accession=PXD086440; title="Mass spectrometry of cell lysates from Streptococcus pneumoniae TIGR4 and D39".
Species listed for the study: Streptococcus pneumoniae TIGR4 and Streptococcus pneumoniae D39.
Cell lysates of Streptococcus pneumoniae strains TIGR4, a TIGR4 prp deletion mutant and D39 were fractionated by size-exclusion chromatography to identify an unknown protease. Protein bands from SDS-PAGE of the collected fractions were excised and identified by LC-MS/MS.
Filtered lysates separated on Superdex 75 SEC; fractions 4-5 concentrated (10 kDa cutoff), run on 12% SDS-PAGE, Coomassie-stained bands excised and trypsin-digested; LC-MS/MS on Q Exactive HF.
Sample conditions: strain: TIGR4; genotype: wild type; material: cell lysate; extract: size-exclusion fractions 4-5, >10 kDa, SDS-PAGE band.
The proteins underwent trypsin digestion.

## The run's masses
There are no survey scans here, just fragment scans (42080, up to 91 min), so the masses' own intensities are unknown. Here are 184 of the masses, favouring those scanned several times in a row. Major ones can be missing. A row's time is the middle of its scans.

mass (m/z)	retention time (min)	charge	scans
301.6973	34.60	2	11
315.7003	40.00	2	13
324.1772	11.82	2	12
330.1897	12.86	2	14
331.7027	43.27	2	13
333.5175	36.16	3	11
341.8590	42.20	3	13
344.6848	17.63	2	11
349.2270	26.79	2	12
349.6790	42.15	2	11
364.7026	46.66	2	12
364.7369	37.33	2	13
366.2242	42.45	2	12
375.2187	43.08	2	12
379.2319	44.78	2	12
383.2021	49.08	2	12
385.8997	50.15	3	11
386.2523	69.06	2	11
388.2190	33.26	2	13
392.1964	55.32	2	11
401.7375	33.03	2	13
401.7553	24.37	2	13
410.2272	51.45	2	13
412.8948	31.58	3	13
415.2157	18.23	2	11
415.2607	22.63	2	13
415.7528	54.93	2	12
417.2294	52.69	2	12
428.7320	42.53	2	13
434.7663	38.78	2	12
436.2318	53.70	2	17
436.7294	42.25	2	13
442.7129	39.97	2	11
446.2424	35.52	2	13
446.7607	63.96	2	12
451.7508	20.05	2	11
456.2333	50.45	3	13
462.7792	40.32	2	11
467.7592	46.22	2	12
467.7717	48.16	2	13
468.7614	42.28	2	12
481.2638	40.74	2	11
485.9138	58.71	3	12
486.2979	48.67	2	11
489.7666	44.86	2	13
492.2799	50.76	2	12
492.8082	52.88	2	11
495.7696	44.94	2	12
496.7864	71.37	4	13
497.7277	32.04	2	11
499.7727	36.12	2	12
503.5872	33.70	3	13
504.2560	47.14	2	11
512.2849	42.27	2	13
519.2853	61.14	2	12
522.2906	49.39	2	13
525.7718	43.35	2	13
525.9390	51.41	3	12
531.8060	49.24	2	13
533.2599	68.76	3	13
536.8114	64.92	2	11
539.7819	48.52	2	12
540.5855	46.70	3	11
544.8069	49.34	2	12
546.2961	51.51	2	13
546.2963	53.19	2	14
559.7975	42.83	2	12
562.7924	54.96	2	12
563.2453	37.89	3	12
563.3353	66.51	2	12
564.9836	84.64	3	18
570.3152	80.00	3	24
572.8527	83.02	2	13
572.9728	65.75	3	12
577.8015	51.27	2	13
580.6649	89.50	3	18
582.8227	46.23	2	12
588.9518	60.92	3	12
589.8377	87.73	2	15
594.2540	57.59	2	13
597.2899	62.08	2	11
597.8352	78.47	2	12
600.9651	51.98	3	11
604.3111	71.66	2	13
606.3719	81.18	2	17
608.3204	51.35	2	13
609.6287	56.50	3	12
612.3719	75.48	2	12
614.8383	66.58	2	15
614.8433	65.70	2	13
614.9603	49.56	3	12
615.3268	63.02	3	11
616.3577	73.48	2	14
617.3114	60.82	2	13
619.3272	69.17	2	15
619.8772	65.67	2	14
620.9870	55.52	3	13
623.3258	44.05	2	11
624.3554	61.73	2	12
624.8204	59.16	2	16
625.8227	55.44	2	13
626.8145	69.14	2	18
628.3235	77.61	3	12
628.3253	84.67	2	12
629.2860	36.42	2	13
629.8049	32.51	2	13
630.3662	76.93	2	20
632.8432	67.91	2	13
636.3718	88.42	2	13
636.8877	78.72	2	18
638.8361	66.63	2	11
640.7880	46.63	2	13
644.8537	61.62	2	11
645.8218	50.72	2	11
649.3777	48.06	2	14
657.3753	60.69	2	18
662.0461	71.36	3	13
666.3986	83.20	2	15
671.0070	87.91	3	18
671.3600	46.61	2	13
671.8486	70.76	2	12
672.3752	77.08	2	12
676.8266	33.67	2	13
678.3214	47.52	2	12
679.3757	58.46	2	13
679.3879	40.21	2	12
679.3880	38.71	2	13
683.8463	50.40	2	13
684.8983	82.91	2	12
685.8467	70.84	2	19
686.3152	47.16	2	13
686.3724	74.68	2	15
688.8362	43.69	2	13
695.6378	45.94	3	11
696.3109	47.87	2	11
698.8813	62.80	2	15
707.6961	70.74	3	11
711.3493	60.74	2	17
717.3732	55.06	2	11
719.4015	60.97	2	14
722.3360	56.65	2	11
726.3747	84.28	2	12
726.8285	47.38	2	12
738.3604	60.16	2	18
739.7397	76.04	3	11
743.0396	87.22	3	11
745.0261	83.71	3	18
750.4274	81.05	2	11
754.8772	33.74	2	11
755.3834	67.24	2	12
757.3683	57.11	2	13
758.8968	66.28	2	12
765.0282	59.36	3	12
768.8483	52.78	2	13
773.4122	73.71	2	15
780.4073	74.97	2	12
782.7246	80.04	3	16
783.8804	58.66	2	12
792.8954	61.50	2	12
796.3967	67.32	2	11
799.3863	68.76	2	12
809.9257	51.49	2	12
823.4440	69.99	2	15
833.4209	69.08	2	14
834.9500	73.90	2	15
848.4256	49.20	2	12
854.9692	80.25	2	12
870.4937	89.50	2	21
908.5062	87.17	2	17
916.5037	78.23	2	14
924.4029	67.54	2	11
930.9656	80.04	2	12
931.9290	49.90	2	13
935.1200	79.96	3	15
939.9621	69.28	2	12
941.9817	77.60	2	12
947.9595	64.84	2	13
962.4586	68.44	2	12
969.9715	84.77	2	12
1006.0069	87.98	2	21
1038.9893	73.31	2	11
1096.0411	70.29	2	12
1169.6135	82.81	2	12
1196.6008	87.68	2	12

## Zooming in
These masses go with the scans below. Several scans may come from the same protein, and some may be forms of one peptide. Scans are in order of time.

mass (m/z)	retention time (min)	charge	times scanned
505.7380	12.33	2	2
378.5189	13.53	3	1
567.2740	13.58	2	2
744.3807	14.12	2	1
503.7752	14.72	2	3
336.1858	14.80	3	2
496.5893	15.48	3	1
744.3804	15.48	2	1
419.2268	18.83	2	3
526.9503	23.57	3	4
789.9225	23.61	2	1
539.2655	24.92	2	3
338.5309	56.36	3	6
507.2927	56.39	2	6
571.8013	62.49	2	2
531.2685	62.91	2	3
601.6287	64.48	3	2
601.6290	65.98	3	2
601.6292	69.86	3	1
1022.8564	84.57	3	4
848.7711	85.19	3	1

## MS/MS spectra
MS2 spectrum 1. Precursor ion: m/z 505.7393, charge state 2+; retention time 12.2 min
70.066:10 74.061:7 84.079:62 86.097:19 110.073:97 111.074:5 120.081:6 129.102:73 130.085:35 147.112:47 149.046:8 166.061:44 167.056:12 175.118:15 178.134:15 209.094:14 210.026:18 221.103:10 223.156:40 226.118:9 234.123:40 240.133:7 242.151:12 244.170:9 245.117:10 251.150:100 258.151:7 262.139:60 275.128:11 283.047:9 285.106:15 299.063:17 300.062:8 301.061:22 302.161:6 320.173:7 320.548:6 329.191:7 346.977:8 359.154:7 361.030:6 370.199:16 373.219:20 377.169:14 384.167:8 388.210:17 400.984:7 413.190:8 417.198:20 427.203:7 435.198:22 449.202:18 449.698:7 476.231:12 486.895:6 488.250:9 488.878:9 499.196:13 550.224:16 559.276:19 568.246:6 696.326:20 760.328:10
Interpreted peaks:
y1 147.11
y2 262.14
y3 377.17
y4 476.23
y6 760.33
y7 2+ 449.20
b2 251.15
b3 388.21
y1-H2O 129.10
y1-NH3 130.09
y2-NH3 245.12
y3-H2O 359.15
y6-CH4SO 696.33
y7-CH4SO 2+ 417.20
b3-H2O 370.20
a2 223.16
HM[+15.9949]V internal 384.17
HM[+15.9949]VD internal 499.20
immonium L/I 86.10
immonium H 110.07
immonium H M+1 111.07
Rank 1: LHHM[+15.9949]VDDK
Posterior probability: 99%
Source protein: DNA-directed RNA polymerase subunit beta (rpoB, Q97NQ7)

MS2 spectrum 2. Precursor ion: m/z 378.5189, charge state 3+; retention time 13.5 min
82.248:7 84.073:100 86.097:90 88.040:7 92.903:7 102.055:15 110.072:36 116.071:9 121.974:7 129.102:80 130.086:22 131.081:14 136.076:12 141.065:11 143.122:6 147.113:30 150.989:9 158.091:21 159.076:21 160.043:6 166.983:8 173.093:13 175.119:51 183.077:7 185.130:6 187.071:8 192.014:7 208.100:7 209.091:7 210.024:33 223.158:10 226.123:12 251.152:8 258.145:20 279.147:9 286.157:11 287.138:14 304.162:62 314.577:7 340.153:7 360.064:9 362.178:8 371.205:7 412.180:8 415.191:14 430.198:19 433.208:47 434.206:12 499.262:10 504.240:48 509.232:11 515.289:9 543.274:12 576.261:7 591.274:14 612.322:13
Interpreted peaks:
y1 175.12
y2 304.16
y3 433.21
y4 504.24
y5 591.27
b2 187.07
b4 430.20
b5 543.27
y1-NH3 158.09
y2-NH3 287.14
y3-H2O 415.19
y3-H2O 2+ 208.10
b4-H2O 412.18
a2 159.08
EK internal 258.15
immonium L/I 86.10
immonium D 88.04
immonium E 102.06
Rank 1: GEKDLSAEER
Posterior probability: 99%
Source protein: DNA-directed RNA polymerase subunit beta (rpoB, Q97NQ7)

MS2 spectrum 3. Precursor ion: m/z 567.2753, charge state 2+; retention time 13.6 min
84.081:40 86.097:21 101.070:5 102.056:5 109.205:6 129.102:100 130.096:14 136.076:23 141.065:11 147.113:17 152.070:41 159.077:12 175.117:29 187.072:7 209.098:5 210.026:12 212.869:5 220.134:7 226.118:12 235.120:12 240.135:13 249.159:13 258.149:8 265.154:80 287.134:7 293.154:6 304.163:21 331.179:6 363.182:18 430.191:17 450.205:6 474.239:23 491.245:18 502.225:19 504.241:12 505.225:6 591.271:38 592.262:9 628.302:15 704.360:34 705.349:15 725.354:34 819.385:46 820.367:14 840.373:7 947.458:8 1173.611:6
The same neutral mass as scan 2, in a different charge state and at about the same time. The peaks in common include scan 2's b2, b4, y1, y2, y4 and y5.
Interpreted peaks:
y1 175.12
y2 304.16
y4 504.24
y5 591.27
y6 704.36
y7 819.39
y8 2+ 474.24
b2 187.07
b4 430.19
y2-NH3 287.13
a2 159.08
immonium K-NH3 84.08
immonium L/I 86.10
immonium E 102.06
Rank 1: GEKDLSAEER
Posterior probability: 99%
Source protein: DNA-directed RNA polymerase subunit beta (rpoB, Q97NQ7)

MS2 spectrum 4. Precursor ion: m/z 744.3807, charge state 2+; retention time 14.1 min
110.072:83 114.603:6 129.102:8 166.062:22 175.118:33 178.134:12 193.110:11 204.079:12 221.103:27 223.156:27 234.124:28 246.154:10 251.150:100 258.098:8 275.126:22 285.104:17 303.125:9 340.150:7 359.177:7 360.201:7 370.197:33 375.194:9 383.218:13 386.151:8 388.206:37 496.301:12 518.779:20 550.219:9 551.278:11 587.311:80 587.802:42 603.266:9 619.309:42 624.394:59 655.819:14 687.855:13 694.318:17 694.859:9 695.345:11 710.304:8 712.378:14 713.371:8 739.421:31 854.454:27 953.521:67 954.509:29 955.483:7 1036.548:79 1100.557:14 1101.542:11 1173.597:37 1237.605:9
Compared with scan 1, this peptide measures about 477.28 Da heavier. Shared peaks include scan 1's b2 and b3. Moved by the same mass: scan 1's y1 to 624.39 (y5 here), y2 to 739.42 (y6 here), y3 to 854.45 (y7 here), y4 to 953.52 (y8 here), y6 to 1237.61 (y10 here).
Interpreted peaks:
y1 175.12
y2 246.15
y3 383.22
y4 496.30
y5 624.39
y6 739.42
y7 854.45
y8 953.52
y9 1100.56
y10 1237.61
y10 2+ 619.31
b2 251.15
b3 388.21
y9-CH4SO 1036.55
y10-CH4SO 2+ 587.31
b3-H2O 370.20
a2 223.16
precursor-CH4SO 2+ 712.38
HH internal 275.13
HM[+15.9949] internal 285.10
immonium H 110.07
Rank 1: LHHM[+15.9949]VDDKLHAR
Posterior probability: 99%
Source protein: DNA-directed RNA polymerase subunit beta (rpoB, Q97NQ7)

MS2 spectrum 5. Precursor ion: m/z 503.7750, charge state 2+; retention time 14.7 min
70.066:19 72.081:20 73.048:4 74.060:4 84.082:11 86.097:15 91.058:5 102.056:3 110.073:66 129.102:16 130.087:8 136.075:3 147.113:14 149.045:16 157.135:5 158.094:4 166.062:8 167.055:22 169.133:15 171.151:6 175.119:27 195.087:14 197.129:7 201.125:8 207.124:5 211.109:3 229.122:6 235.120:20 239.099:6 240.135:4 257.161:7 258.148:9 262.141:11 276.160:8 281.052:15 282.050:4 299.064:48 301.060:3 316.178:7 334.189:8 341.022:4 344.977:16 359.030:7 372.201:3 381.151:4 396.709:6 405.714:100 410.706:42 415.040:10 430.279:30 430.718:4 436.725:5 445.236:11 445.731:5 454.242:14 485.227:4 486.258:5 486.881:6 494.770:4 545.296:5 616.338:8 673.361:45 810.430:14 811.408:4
Interpreted peaks:
y1 175.12
y4 430.28
y5 545.30
y6 616.34
y7 673.36
y8 810.43
y8 2+ 405.71
y9 2+ 454.24
b2 197.13
b3 334.19
y1-NH3 158.09
y2-NH3 257.16
y8-H2O 2+ 396.71
y9-H2O 2+ 445.24
y9-NH3 2+ 445.73
b3-H2O 316.18
a2 169.13
precursor-H2O 2+ 494.77
HG internal 195.09
PH-CO internal 207.12
PH internal 235.12
HGAD internal 381.15
immonium P 70.07
immonium V 72.08
immonium H 110.07
Rank 1: VPHGADGVVR
Posterior probability: 99%
Source protein: DNA-directed RNA polymerase subunit beta (rpoB, Q97NQ7)

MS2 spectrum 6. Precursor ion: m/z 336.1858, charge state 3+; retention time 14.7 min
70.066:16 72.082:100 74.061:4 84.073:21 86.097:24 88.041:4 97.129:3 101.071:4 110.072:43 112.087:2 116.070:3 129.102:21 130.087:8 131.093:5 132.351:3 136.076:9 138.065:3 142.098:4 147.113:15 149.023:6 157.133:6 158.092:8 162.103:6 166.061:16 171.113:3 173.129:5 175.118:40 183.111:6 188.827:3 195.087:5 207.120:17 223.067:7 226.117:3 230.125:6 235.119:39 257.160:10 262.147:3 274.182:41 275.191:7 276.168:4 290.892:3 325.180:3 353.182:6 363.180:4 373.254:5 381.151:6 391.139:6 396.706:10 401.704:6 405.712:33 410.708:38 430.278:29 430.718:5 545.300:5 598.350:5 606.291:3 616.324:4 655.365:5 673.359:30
Same neutral mass as scan 5, in a different charge state and at about the same time. Shared peaks include that scan's y1, y4, y5, y7 and y8 2+.
Interpreted peaks:
y1 175.12
y2 274.18
y3 373.25
y4 430.28
y5 545.30
y7 673.36
y8 2+ 405.71
y1-NH3 158.09
y2-NH3 257.16
y8-H2O 2+ 396.71
HG internal 195.09
PH internal 235.12
HGAD internal 381.15
immonium P 70.07
immonium V 72.08
immonium H 110.07
immonium R-NH3 112.09
Rank 1: VPHGADGVVR
Posterior probability: 99%
Source protein: DNA-directed RNA polymerase subunit beta (rpoB, Q97NQ7)

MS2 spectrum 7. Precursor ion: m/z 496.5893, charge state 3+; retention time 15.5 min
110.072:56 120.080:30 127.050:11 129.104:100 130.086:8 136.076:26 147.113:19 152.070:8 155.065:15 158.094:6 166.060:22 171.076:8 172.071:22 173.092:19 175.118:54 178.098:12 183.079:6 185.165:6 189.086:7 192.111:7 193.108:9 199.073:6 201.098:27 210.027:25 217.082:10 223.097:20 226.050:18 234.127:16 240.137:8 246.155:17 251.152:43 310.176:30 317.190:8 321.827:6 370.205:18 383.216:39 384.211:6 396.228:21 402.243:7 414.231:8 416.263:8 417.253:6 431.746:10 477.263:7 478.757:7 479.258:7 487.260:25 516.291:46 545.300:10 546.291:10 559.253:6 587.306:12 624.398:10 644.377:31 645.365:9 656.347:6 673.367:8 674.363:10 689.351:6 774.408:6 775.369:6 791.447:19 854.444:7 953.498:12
Same neutral mass as scan 4, at another charge. Recurring here: that scan's b2, y1, y2, y3, y5 and y7.
Interpreted peaks:
y1 175.12
y2 246.16
y3 383.22
y3 2+ 192.11
y5 624.40
y7 854.44
y8 953.50
y8 2+ 477.26
b2 251.15
y1-NH3 158.09
y4-NH3 2+ 240.14
b3-H2O 370.21
immonium H 110.07
Rank 1: LHHM[+15.9949]VDDKLHAR
Posterior probability: 99%
Source protein: DNA-directed RNA polymerase subunit beta (rpoB, Q97NQ7)

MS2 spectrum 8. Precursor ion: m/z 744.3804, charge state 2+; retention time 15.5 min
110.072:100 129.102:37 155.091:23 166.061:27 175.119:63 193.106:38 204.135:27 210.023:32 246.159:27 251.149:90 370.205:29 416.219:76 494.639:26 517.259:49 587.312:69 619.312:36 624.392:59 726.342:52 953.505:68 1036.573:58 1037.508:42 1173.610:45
Same neutral mass as scan 7, in a different charge state and at about the same time. The peaks in common include that scan's b2, y1, y2, y5 and y8.
Interpreted peaks:
y1 175.12
y2 246.16
y5 624.39
y8 953.51
y10 2+ 619.31
b2 251.15
y10-CH4SO 1173.61
y10-CH4SO 2+ 587.31
b3-H2O 370.21
immonium H 110.07
Rank 1: LHHM[+15.9949]VDDKLHAR
Posterior probability: 90%
Source protein: DNA-directed RNA polymerase subunit beta (rpoB, Q97NQ7)

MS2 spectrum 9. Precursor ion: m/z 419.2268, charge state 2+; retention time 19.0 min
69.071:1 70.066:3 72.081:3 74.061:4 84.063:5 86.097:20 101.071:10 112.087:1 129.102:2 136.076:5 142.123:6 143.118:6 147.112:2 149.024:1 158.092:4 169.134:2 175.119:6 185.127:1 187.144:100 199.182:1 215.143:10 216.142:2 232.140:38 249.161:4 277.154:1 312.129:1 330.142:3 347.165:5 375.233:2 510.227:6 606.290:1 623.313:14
Interpreted peaks:
y1 175.12
y2 232.14
y3 347.17
y4 510.23
y5 623.31
b2 215.14
y1-NH3 158.09
y3-NH3 330.14
y5-NH3 606.29
a1 74.06
a2 187.14
LY-CO internal 249.16
LY internal 277.15
immonium L/I 86.10
immonium R-NH3 112.09
immonium Y 136.08
Rank 1: TILYDGR
Posterior probability: 99%
Source protein: DNA-directed RNA polymerase subunit beta (rpoB, Q97NQ7)

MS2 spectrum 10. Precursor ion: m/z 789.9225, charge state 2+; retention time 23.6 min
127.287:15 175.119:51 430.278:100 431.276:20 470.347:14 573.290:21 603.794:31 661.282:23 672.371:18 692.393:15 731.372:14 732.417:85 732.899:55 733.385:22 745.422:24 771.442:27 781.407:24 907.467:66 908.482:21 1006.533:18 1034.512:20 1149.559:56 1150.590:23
Interpreted peaks:
y1 175.12
y4 430.28
y9 907.47
y10 1006.53
y14 2+ 732.42
b5 573.29
b6 672.37
b11 1149.56
b12 2+ 603.79
precursor-NH3 2+ 781.41
Rank 1: DTSLRVPHGADGVVR
Posterior probability: 90%
Source protein: DNA-directed RNA polymerase subunit beta (rpoB, Q97NQ7)

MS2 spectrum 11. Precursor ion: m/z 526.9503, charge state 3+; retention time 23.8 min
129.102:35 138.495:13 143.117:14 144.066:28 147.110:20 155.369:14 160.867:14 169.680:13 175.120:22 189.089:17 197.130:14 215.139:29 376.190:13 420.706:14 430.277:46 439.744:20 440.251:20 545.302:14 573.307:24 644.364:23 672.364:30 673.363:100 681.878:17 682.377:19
The same neutral mass as scan 10, at another charge and at about the same time. Shared peaks include scan 10's b6, y1 and y4.
Interpreted peaks:
y1 175.12
y4 430.28
y5 545.30
y7 673.36
y13 2+ 681.88
b5 573.31
b6 672.36
a2 189.09
VP internal 197.13
y13 2+ M+1 682.38
Rank 1: DTSLRVPHGADGVVR
Posterior probability: 99%
Source protein: DNA-directed RNA polymerase subunit beta (rpoB, Q97NQ7)

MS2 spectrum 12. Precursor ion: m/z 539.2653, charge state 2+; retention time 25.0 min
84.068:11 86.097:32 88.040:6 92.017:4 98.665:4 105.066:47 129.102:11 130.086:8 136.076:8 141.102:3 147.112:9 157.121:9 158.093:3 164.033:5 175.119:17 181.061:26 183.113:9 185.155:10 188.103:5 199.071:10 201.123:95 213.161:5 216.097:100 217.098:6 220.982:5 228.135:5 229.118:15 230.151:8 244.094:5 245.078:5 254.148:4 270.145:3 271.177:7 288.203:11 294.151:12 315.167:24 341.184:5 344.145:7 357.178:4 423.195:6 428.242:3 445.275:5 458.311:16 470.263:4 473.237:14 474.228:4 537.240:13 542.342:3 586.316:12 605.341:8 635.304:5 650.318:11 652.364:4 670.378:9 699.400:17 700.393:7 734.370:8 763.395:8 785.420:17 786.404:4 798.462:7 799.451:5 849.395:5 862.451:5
Interpreted peaks:
y1 175.12
y2 288.20
y4 458.31
y5 605.34
b2 229.12
b3 344.15
y1-NH3 158.09
y2-NH3 271.18
y8-NH3 2+ 473.24
a1 88.04
a2 201.12
immonium L/I 86.10
Rank 1: DLDEM[+15.9949]GIIR
Posterior probability: 99%
Source protein: DNA-directed RNA polymerase subunit beta (rpoB, Q97NQ7)

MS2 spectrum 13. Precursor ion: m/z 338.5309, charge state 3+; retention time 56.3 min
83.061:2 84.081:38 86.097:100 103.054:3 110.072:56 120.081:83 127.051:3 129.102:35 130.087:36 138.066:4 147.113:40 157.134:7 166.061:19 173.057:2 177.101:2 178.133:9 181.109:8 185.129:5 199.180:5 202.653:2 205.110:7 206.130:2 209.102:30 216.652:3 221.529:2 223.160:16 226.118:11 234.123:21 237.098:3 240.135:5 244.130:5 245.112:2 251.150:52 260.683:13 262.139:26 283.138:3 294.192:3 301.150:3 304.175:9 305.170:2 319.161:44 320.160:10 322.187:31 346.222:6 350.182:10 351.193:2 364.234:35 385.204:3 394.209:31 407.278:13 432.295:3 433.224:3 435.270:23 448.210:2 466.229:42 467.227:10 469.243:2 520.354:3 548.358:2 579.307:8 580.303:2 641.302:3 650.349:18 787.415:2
Interpreted peaks:
y1 147.11
y2 262.14
y3 319.16
y4 466.23
y5 579.31
y6 650.35
y7 787.42
y7 2+ 394.21
b3 364.23
b4 435.27
b5 548.36
y1-H2O 129.10
y1-NH3 130.09
y2-H2O 244.13
y2-NH3 245.11
y3-H2O 301.15
y7-H2O 2+ 385.20
b3-H2O 346.22
a2 199.18
a4 407.28
AI-CO internal 157.13
GD internal 173.06
HA-CO internal 181.11
AI internal 185.13
HA internal 209.10
LH internal 251.15
LHA internal 322.19
immonium K-NH3 84.08
immonium L/I 86.10
immonium H 110.07
immonium F 120.08
Rank 1: LLHAIFGDK
Posterior probability: 99%
Source protein: DNA-directed RNA polymerase subunit beta (rpoB, Q97NQ7)

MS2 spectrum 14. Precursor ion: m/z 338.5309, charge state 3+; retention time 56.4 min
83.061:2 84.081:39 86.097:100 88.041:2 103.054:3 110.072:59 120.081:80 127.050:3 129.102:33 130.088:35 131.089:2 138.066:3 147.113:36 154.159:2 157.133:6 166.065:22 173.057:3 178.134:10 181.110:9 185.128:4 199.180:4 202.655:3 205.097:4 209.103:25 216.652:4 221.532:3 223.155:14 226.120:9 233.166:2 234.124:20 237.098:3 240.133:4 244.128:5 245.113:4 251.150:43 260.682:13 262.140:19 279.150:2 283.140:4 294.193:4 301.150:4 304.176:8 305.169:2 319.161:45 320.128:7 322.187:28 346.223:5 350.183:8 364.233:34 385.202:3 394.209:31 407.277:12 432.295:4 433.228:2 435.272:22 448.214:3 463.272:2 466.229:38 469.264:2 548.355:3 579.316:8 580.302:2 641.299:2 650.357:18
The same precursor as scan 13 and at about the same time. Shared peaks include that scan's b5, y1, y2, y3, y4, y5, y6 and y7 2+.
Interpreted peaks:
y1 147.11
y2 262.14
y3 319.16
y4 466.23
y5 579.32
y6 650.36
y7 2+ 394.21
b3 364.23
b4 435.27
b5 548.36
y1-H2O 129.10
y1-NH3 130.09
y2-H2O 244.13
y2-NH3 245.11
y3-H2O 301.15
y4-H2O 448.21
y7-H2O 2+ 385.20
b3-H2O 346.22
a2 199.18
a4 407.28
AI-CO internal 157.13
GD internal 173.06
HA-CO internal 181.11
AI internal 185.13
FG internal 205.10
HA internal 209.10
LH-CO internal 223.16
LH internal 251.15
LHA internal 322.19
immonium K-NH3 84.08
immonium L/I 86.10
immonium D 88.04
immonium H 110.07
immonium F 120.08
y1-NH3 M+1 131.09
Rank 1: LLHAIFGDK
Posterior probability: 99%
Source protein: DNA-directed RNA polymerase subunit beta (rpoB, Q97NQ7)

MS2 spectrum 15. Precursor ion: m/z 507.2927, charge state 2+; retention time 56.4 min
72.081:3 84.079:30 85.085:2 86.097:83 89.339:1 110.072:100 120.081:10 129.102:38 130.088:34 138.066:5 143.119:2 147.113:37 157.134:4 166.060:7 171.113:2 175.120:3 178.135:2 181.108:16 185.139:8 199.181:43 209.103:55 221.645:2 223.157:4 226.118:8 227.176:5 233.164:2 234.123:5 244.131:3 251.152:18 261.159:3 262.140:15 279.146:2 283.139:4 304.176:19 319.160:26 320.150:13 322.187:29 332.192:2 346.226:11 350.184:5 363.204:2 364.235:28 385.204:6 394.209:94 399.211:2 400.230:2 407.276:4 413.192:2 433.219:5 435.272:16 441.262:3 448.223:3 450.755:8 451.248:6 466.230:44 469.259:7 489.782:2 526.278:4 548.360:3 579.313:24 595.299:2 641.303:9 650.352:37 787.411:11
The same neutral mass as scan 13, at another charge and at about the same time. Recurring here: that scan's y1, y2, y3, y4, y5, y6, y7 and y7 2+.
Interpreted peaks:
y1 147.11
y2 262.14
y3 319.16
y4 466.23
y5 579.31
y6 650.35
y7 787.41
y7 2+ 394.21
y8 2+ 450.76
b2 227.18
b3 364.24
b4 435.27
b5 548.36
y1-H2O 129.10
y1-NH3 130.09
y2-H2O 244.13
y4-H2O 448.22
y7-H2O 2+ 385.20
b3-H2O 346.23
a2 199.18
a4 407.28
HA-CO internal 181.11
HA internal 209.10
LH-CO internal 223.16
IF-CO internal 233.16
LH internal 251.15
IF internal 261.16
LHA internal 322.19
HAIF internal 469.26
immonium K-NH3 84.08
immonium L/I 86.10
immonium H 110.07
immonium F 120.08
Rank 1: LLHAIFGDK
Posterior probability: 99%
Source protein: DNA-directed RNA polymerase subunit beta (rpoB, Q97NQ7)

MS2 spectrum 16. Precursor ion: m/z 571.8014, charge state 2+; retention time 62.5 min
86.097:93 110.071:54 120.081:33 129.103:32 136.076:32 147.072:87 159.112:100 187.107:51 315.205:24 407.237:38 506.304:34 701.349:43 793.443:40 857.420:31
Interpreted peaks:
y3 407.24
y5 701.35
y7 857.42
b2 187.11
y1-H2O 129.10
a2 159.11
immonium L/I 86.10
immonium Y 136.08
Rank 1: VSVGVMYM[+15.9949]IK
Posterior probability: 50%
Alternative assignments: VSVGVM[+15.9949]YMIK, 40%
Source protein: DNA-directed RNA polymerase subunit beta (rpoB, Q97NQ7)

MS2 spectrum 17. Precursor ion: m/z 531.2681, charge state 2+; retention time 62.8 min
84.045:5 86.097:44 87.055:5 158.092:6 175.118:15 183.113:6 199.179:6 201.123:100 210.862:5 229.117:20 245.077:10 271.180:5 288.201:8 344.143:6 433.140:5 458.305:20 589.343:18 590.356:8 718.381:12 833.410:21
Compared with scan 12, the neutral mass is about 15.99 Da lighter. Recurring here: scan 12's b2, b3, y1, y2 and y4. Shifted by that mass: that scan's y5 to 589.34.
Interpreted peaks:
y1 175.12
y2 288.20
y4 458.31
y5 589.34
y6 718.38
y7 833.41
b2 229.12
b3 344.14
y1-NH3 158.09
y2-NH3 271.18
a2 201.12
DE internal 245.08
immonium E-H2O 84.05
immonium L/I 86.10
Rank 1: DLDEMGIIR
Posterior probability: 99%
Source protein: DNA-directed RNA polymerase subunit beta (rpoB, Q97NQ7)

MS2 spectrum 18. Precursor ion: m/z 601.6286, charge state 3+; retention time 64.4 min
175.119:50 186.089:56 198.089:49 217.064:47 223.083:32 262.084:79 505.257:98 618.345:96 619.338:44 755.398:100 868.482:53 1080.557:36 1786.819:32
Interpreted peaks:
y1 175.12
y5 505.26
y6 618.35
y7 755.40
y8 868.48
b2 262.08
y10-CH4SO 1080.56
b2-CH4SO 198.09
GQ internal 186.09
Rank 1: M[+15.9949]NIGQVM[+15.9949]ELHLGMAAR
Posterior probability: 90%
Source protein: DNA-directed RNA polymerase subunit beta (rpoB, Q97NQ7)

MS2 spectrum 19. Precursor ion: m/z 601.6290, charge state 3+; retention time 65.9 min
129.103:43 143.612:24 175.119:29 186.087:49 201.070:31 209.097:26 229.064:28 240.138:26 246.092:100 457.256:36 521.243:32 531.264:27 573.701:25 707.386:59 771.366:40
Interpreted peaks:
y1 175.12
y5 521.24
b2 246.09
b2-NH3 229.06
Rank 1: MNIGQVM[+15.9949]ELHLGM[+15.9949]AAR
Posterior probability: 60%
Source protein: DNA-directed RNA polymerase subunit beta (rpoB, Q97NQ7), if the peptide is right

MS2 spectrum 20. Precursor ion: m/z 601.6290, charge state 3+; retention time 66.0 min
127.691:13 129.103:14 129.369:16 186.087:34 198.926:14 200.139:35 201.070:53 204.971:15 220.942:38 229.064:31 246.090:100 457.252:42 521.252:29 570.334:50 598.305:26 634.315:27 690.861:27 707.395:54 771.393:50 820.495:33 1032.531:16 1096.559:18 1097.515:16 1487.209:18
Interpreted peaks:
y5 521.25
y7 771.39
b2 246.09
y5-CH4SO 457.25
y6-CH4SO 570.33
y7-CH4SO 707.40
y10-CH4SO 1096.56
b2-NH3 229.06
Rank 1: MNIGQVM[+15.9949]ELHLGM[+15.9949]AAR
Posterior probability: 60%
Source protein: DNA-directed RNA polymerase subunit beta (rpoB, Q97NQ7), if the peptide is right

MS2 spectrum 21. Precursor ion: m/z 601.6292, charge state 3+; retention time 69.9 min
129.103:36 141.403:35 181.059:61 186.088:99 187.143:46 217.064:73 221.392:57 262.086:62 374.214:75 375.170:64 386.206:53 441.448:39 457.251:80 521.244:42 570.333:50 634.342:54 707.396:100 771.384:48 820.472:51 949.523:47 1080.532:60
Interpreted peaks:
y5 521.24
y6 634.34
y7 771.38
y7 2+ 386.21
b2 262.09
b3 375.17
y5-CH4SO 457.25
y6-CH4SO 570.33
y7-CH4SO 707.40
y9-CH4SO 949.52
Rank 1: M[+15.9949]NIGQVMELHLGM[+15.9949]AAR
Posterior probability: 90%
Source protein: DNA-directed RNA polymerase subunit beta (rpoB, Q97NQ7)

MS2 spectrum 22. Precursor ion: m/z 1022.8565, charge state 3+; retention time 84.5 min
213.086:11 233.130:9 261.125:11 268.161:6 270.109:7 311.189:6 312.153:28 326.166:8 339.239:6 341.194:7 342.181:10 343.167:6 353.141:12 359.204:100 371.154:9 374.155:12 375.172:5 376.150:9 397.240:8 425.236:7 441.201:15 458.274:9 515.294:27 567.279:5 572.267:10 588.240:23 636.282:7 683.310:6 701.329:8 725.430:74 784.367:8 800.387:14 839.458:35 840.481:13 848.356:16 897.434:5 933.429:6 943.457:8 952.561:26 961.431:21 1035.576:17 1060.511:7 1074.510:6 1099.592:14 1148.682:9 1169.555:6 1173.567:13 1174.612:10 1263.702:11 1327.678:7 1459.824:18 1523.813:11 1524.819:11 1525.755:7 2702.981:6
Interpreted peaks:
y3 359.20
y4 458.27
y5 515.29
y7 725.43
y8 839.46
y9 952.56
y10 1099.59
y12 1327.68
y14 1523.81
b7 800.39
b8 897.43
b9 1060.51
b10 1173.57
y3-H2O 341.19
y3-NH3 342.18
y11-CH4SO 1148.68
y12-CH4SO 1263.70
y14-CH4SO 1459.82
PD internal 213.09
PY-CO internal 233.13
PY internal 261.13
PDG internal 270.11
PVD internal 312.15
PDGT internal 371.15
M[+15.9949]LN internal 375.17
VPVE internal 425.24
PVED internal 441.20
PDGTPV internal 567.28
y14 M+1 1524.82
Rank 1: IVPVEDM[+15.9949]PYLPDGTPVDIM[+15.9949]LNPLGVPSR
Posterior probability: 90%
Source protein: DNA-directed RNA polymerase subunit beta (rpoB, Q97NQ7)

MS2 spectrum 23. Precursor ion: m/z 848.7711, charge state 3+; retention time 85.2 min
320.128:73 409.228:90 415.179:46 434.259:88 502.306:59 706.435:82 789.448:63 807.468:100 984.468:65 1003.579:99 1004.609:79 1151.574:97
Interpreted peaks:
y4 434.26
y10 1151.57
b7 706.44
b8 807.47
b10 1003.58
b10 2+ 502.31
b8-H2O 789.45
Rank 1: TLGIHIATPVFDGASSEDLWSTVK
Posterior probability: 60%
Source protein: DNA-directed RNA polymerase subunit beta (rpoB, Q97NQ7), if the peptide is right

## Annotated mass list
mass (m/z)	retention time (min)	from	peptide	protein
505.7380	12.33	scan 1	LHHM[+15.9949]VDDK	rpoB
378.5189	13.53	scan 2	GEKDLSAEER	rpoB
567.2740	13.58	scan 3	GEKDLSAEER	rpoB
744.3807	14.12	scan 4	LHHM[+15.9949]VDDKLHAR	rpoB
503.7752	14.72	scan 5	VPHGADGVVR	rpoB
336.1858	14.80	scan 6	VPHGADGVVR	rpoB
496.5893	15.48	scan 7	LHHM[+15.9949]VDDKLHAR	rpoB
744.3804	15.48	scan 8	LHHM[+15.9949]VDDKLHAR	rpoB
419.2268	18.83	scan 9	TILYDGR	rpoB
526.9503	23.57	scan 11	DTSLRVPHGADGVVR	rpoB
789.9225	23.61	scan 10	DTSLRVPHGADGVVR	rpoB
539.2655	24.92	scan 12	DLDEM[+15.9949]GIIR	rpoB
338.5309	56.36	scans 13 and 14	LLHAIFGDK	rpoB
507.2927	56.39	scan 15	LLHAIFGDK	rpoB
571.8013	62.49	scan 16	VSVGVMYM[+15.9949]IK (site uncertain)	rpoB
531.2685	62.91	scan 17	DLDEMGIIR	rpoB
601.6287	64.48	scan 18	M[+15.9949]NIGQVM[+15.9949]ELHLGMAAR	rpoB
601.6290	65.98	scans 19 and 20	MNIGQVM[+15.9949]ELHLGM[+15.9949]AAR (uncertain)	rpoB, if the peptide is right
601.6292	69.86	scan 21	M[+15.9949]NIGQVMELHLGM[+15.9949]AAR	rpoB
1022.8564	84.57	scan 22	IVPVEDM[+15.9949]PYLPDGTPVDIM[+15.9949]LNPLGVPSR	rpoB
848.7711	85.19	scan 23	TLGIHIATPVFDGASSEDLWSTVK (uncertain)	rpoB, if the peptide is right

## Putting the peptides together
- Scans 1, 2, 3, 4, 5, 6, 7, 8, 9, 10, 11, 12, 13, 14, 15, 16, 17, 18, 21 and 22: 11 peptides of DNA-directed RNA polymerase subunit beta (rpoB, Q97NQ7). These scans cover residues 819-827, 846-864, 870-884, 934-977, 1011-1017 and 1026-1047 of its 1203 residues. Scans 19, 20 and 23 may belong here too.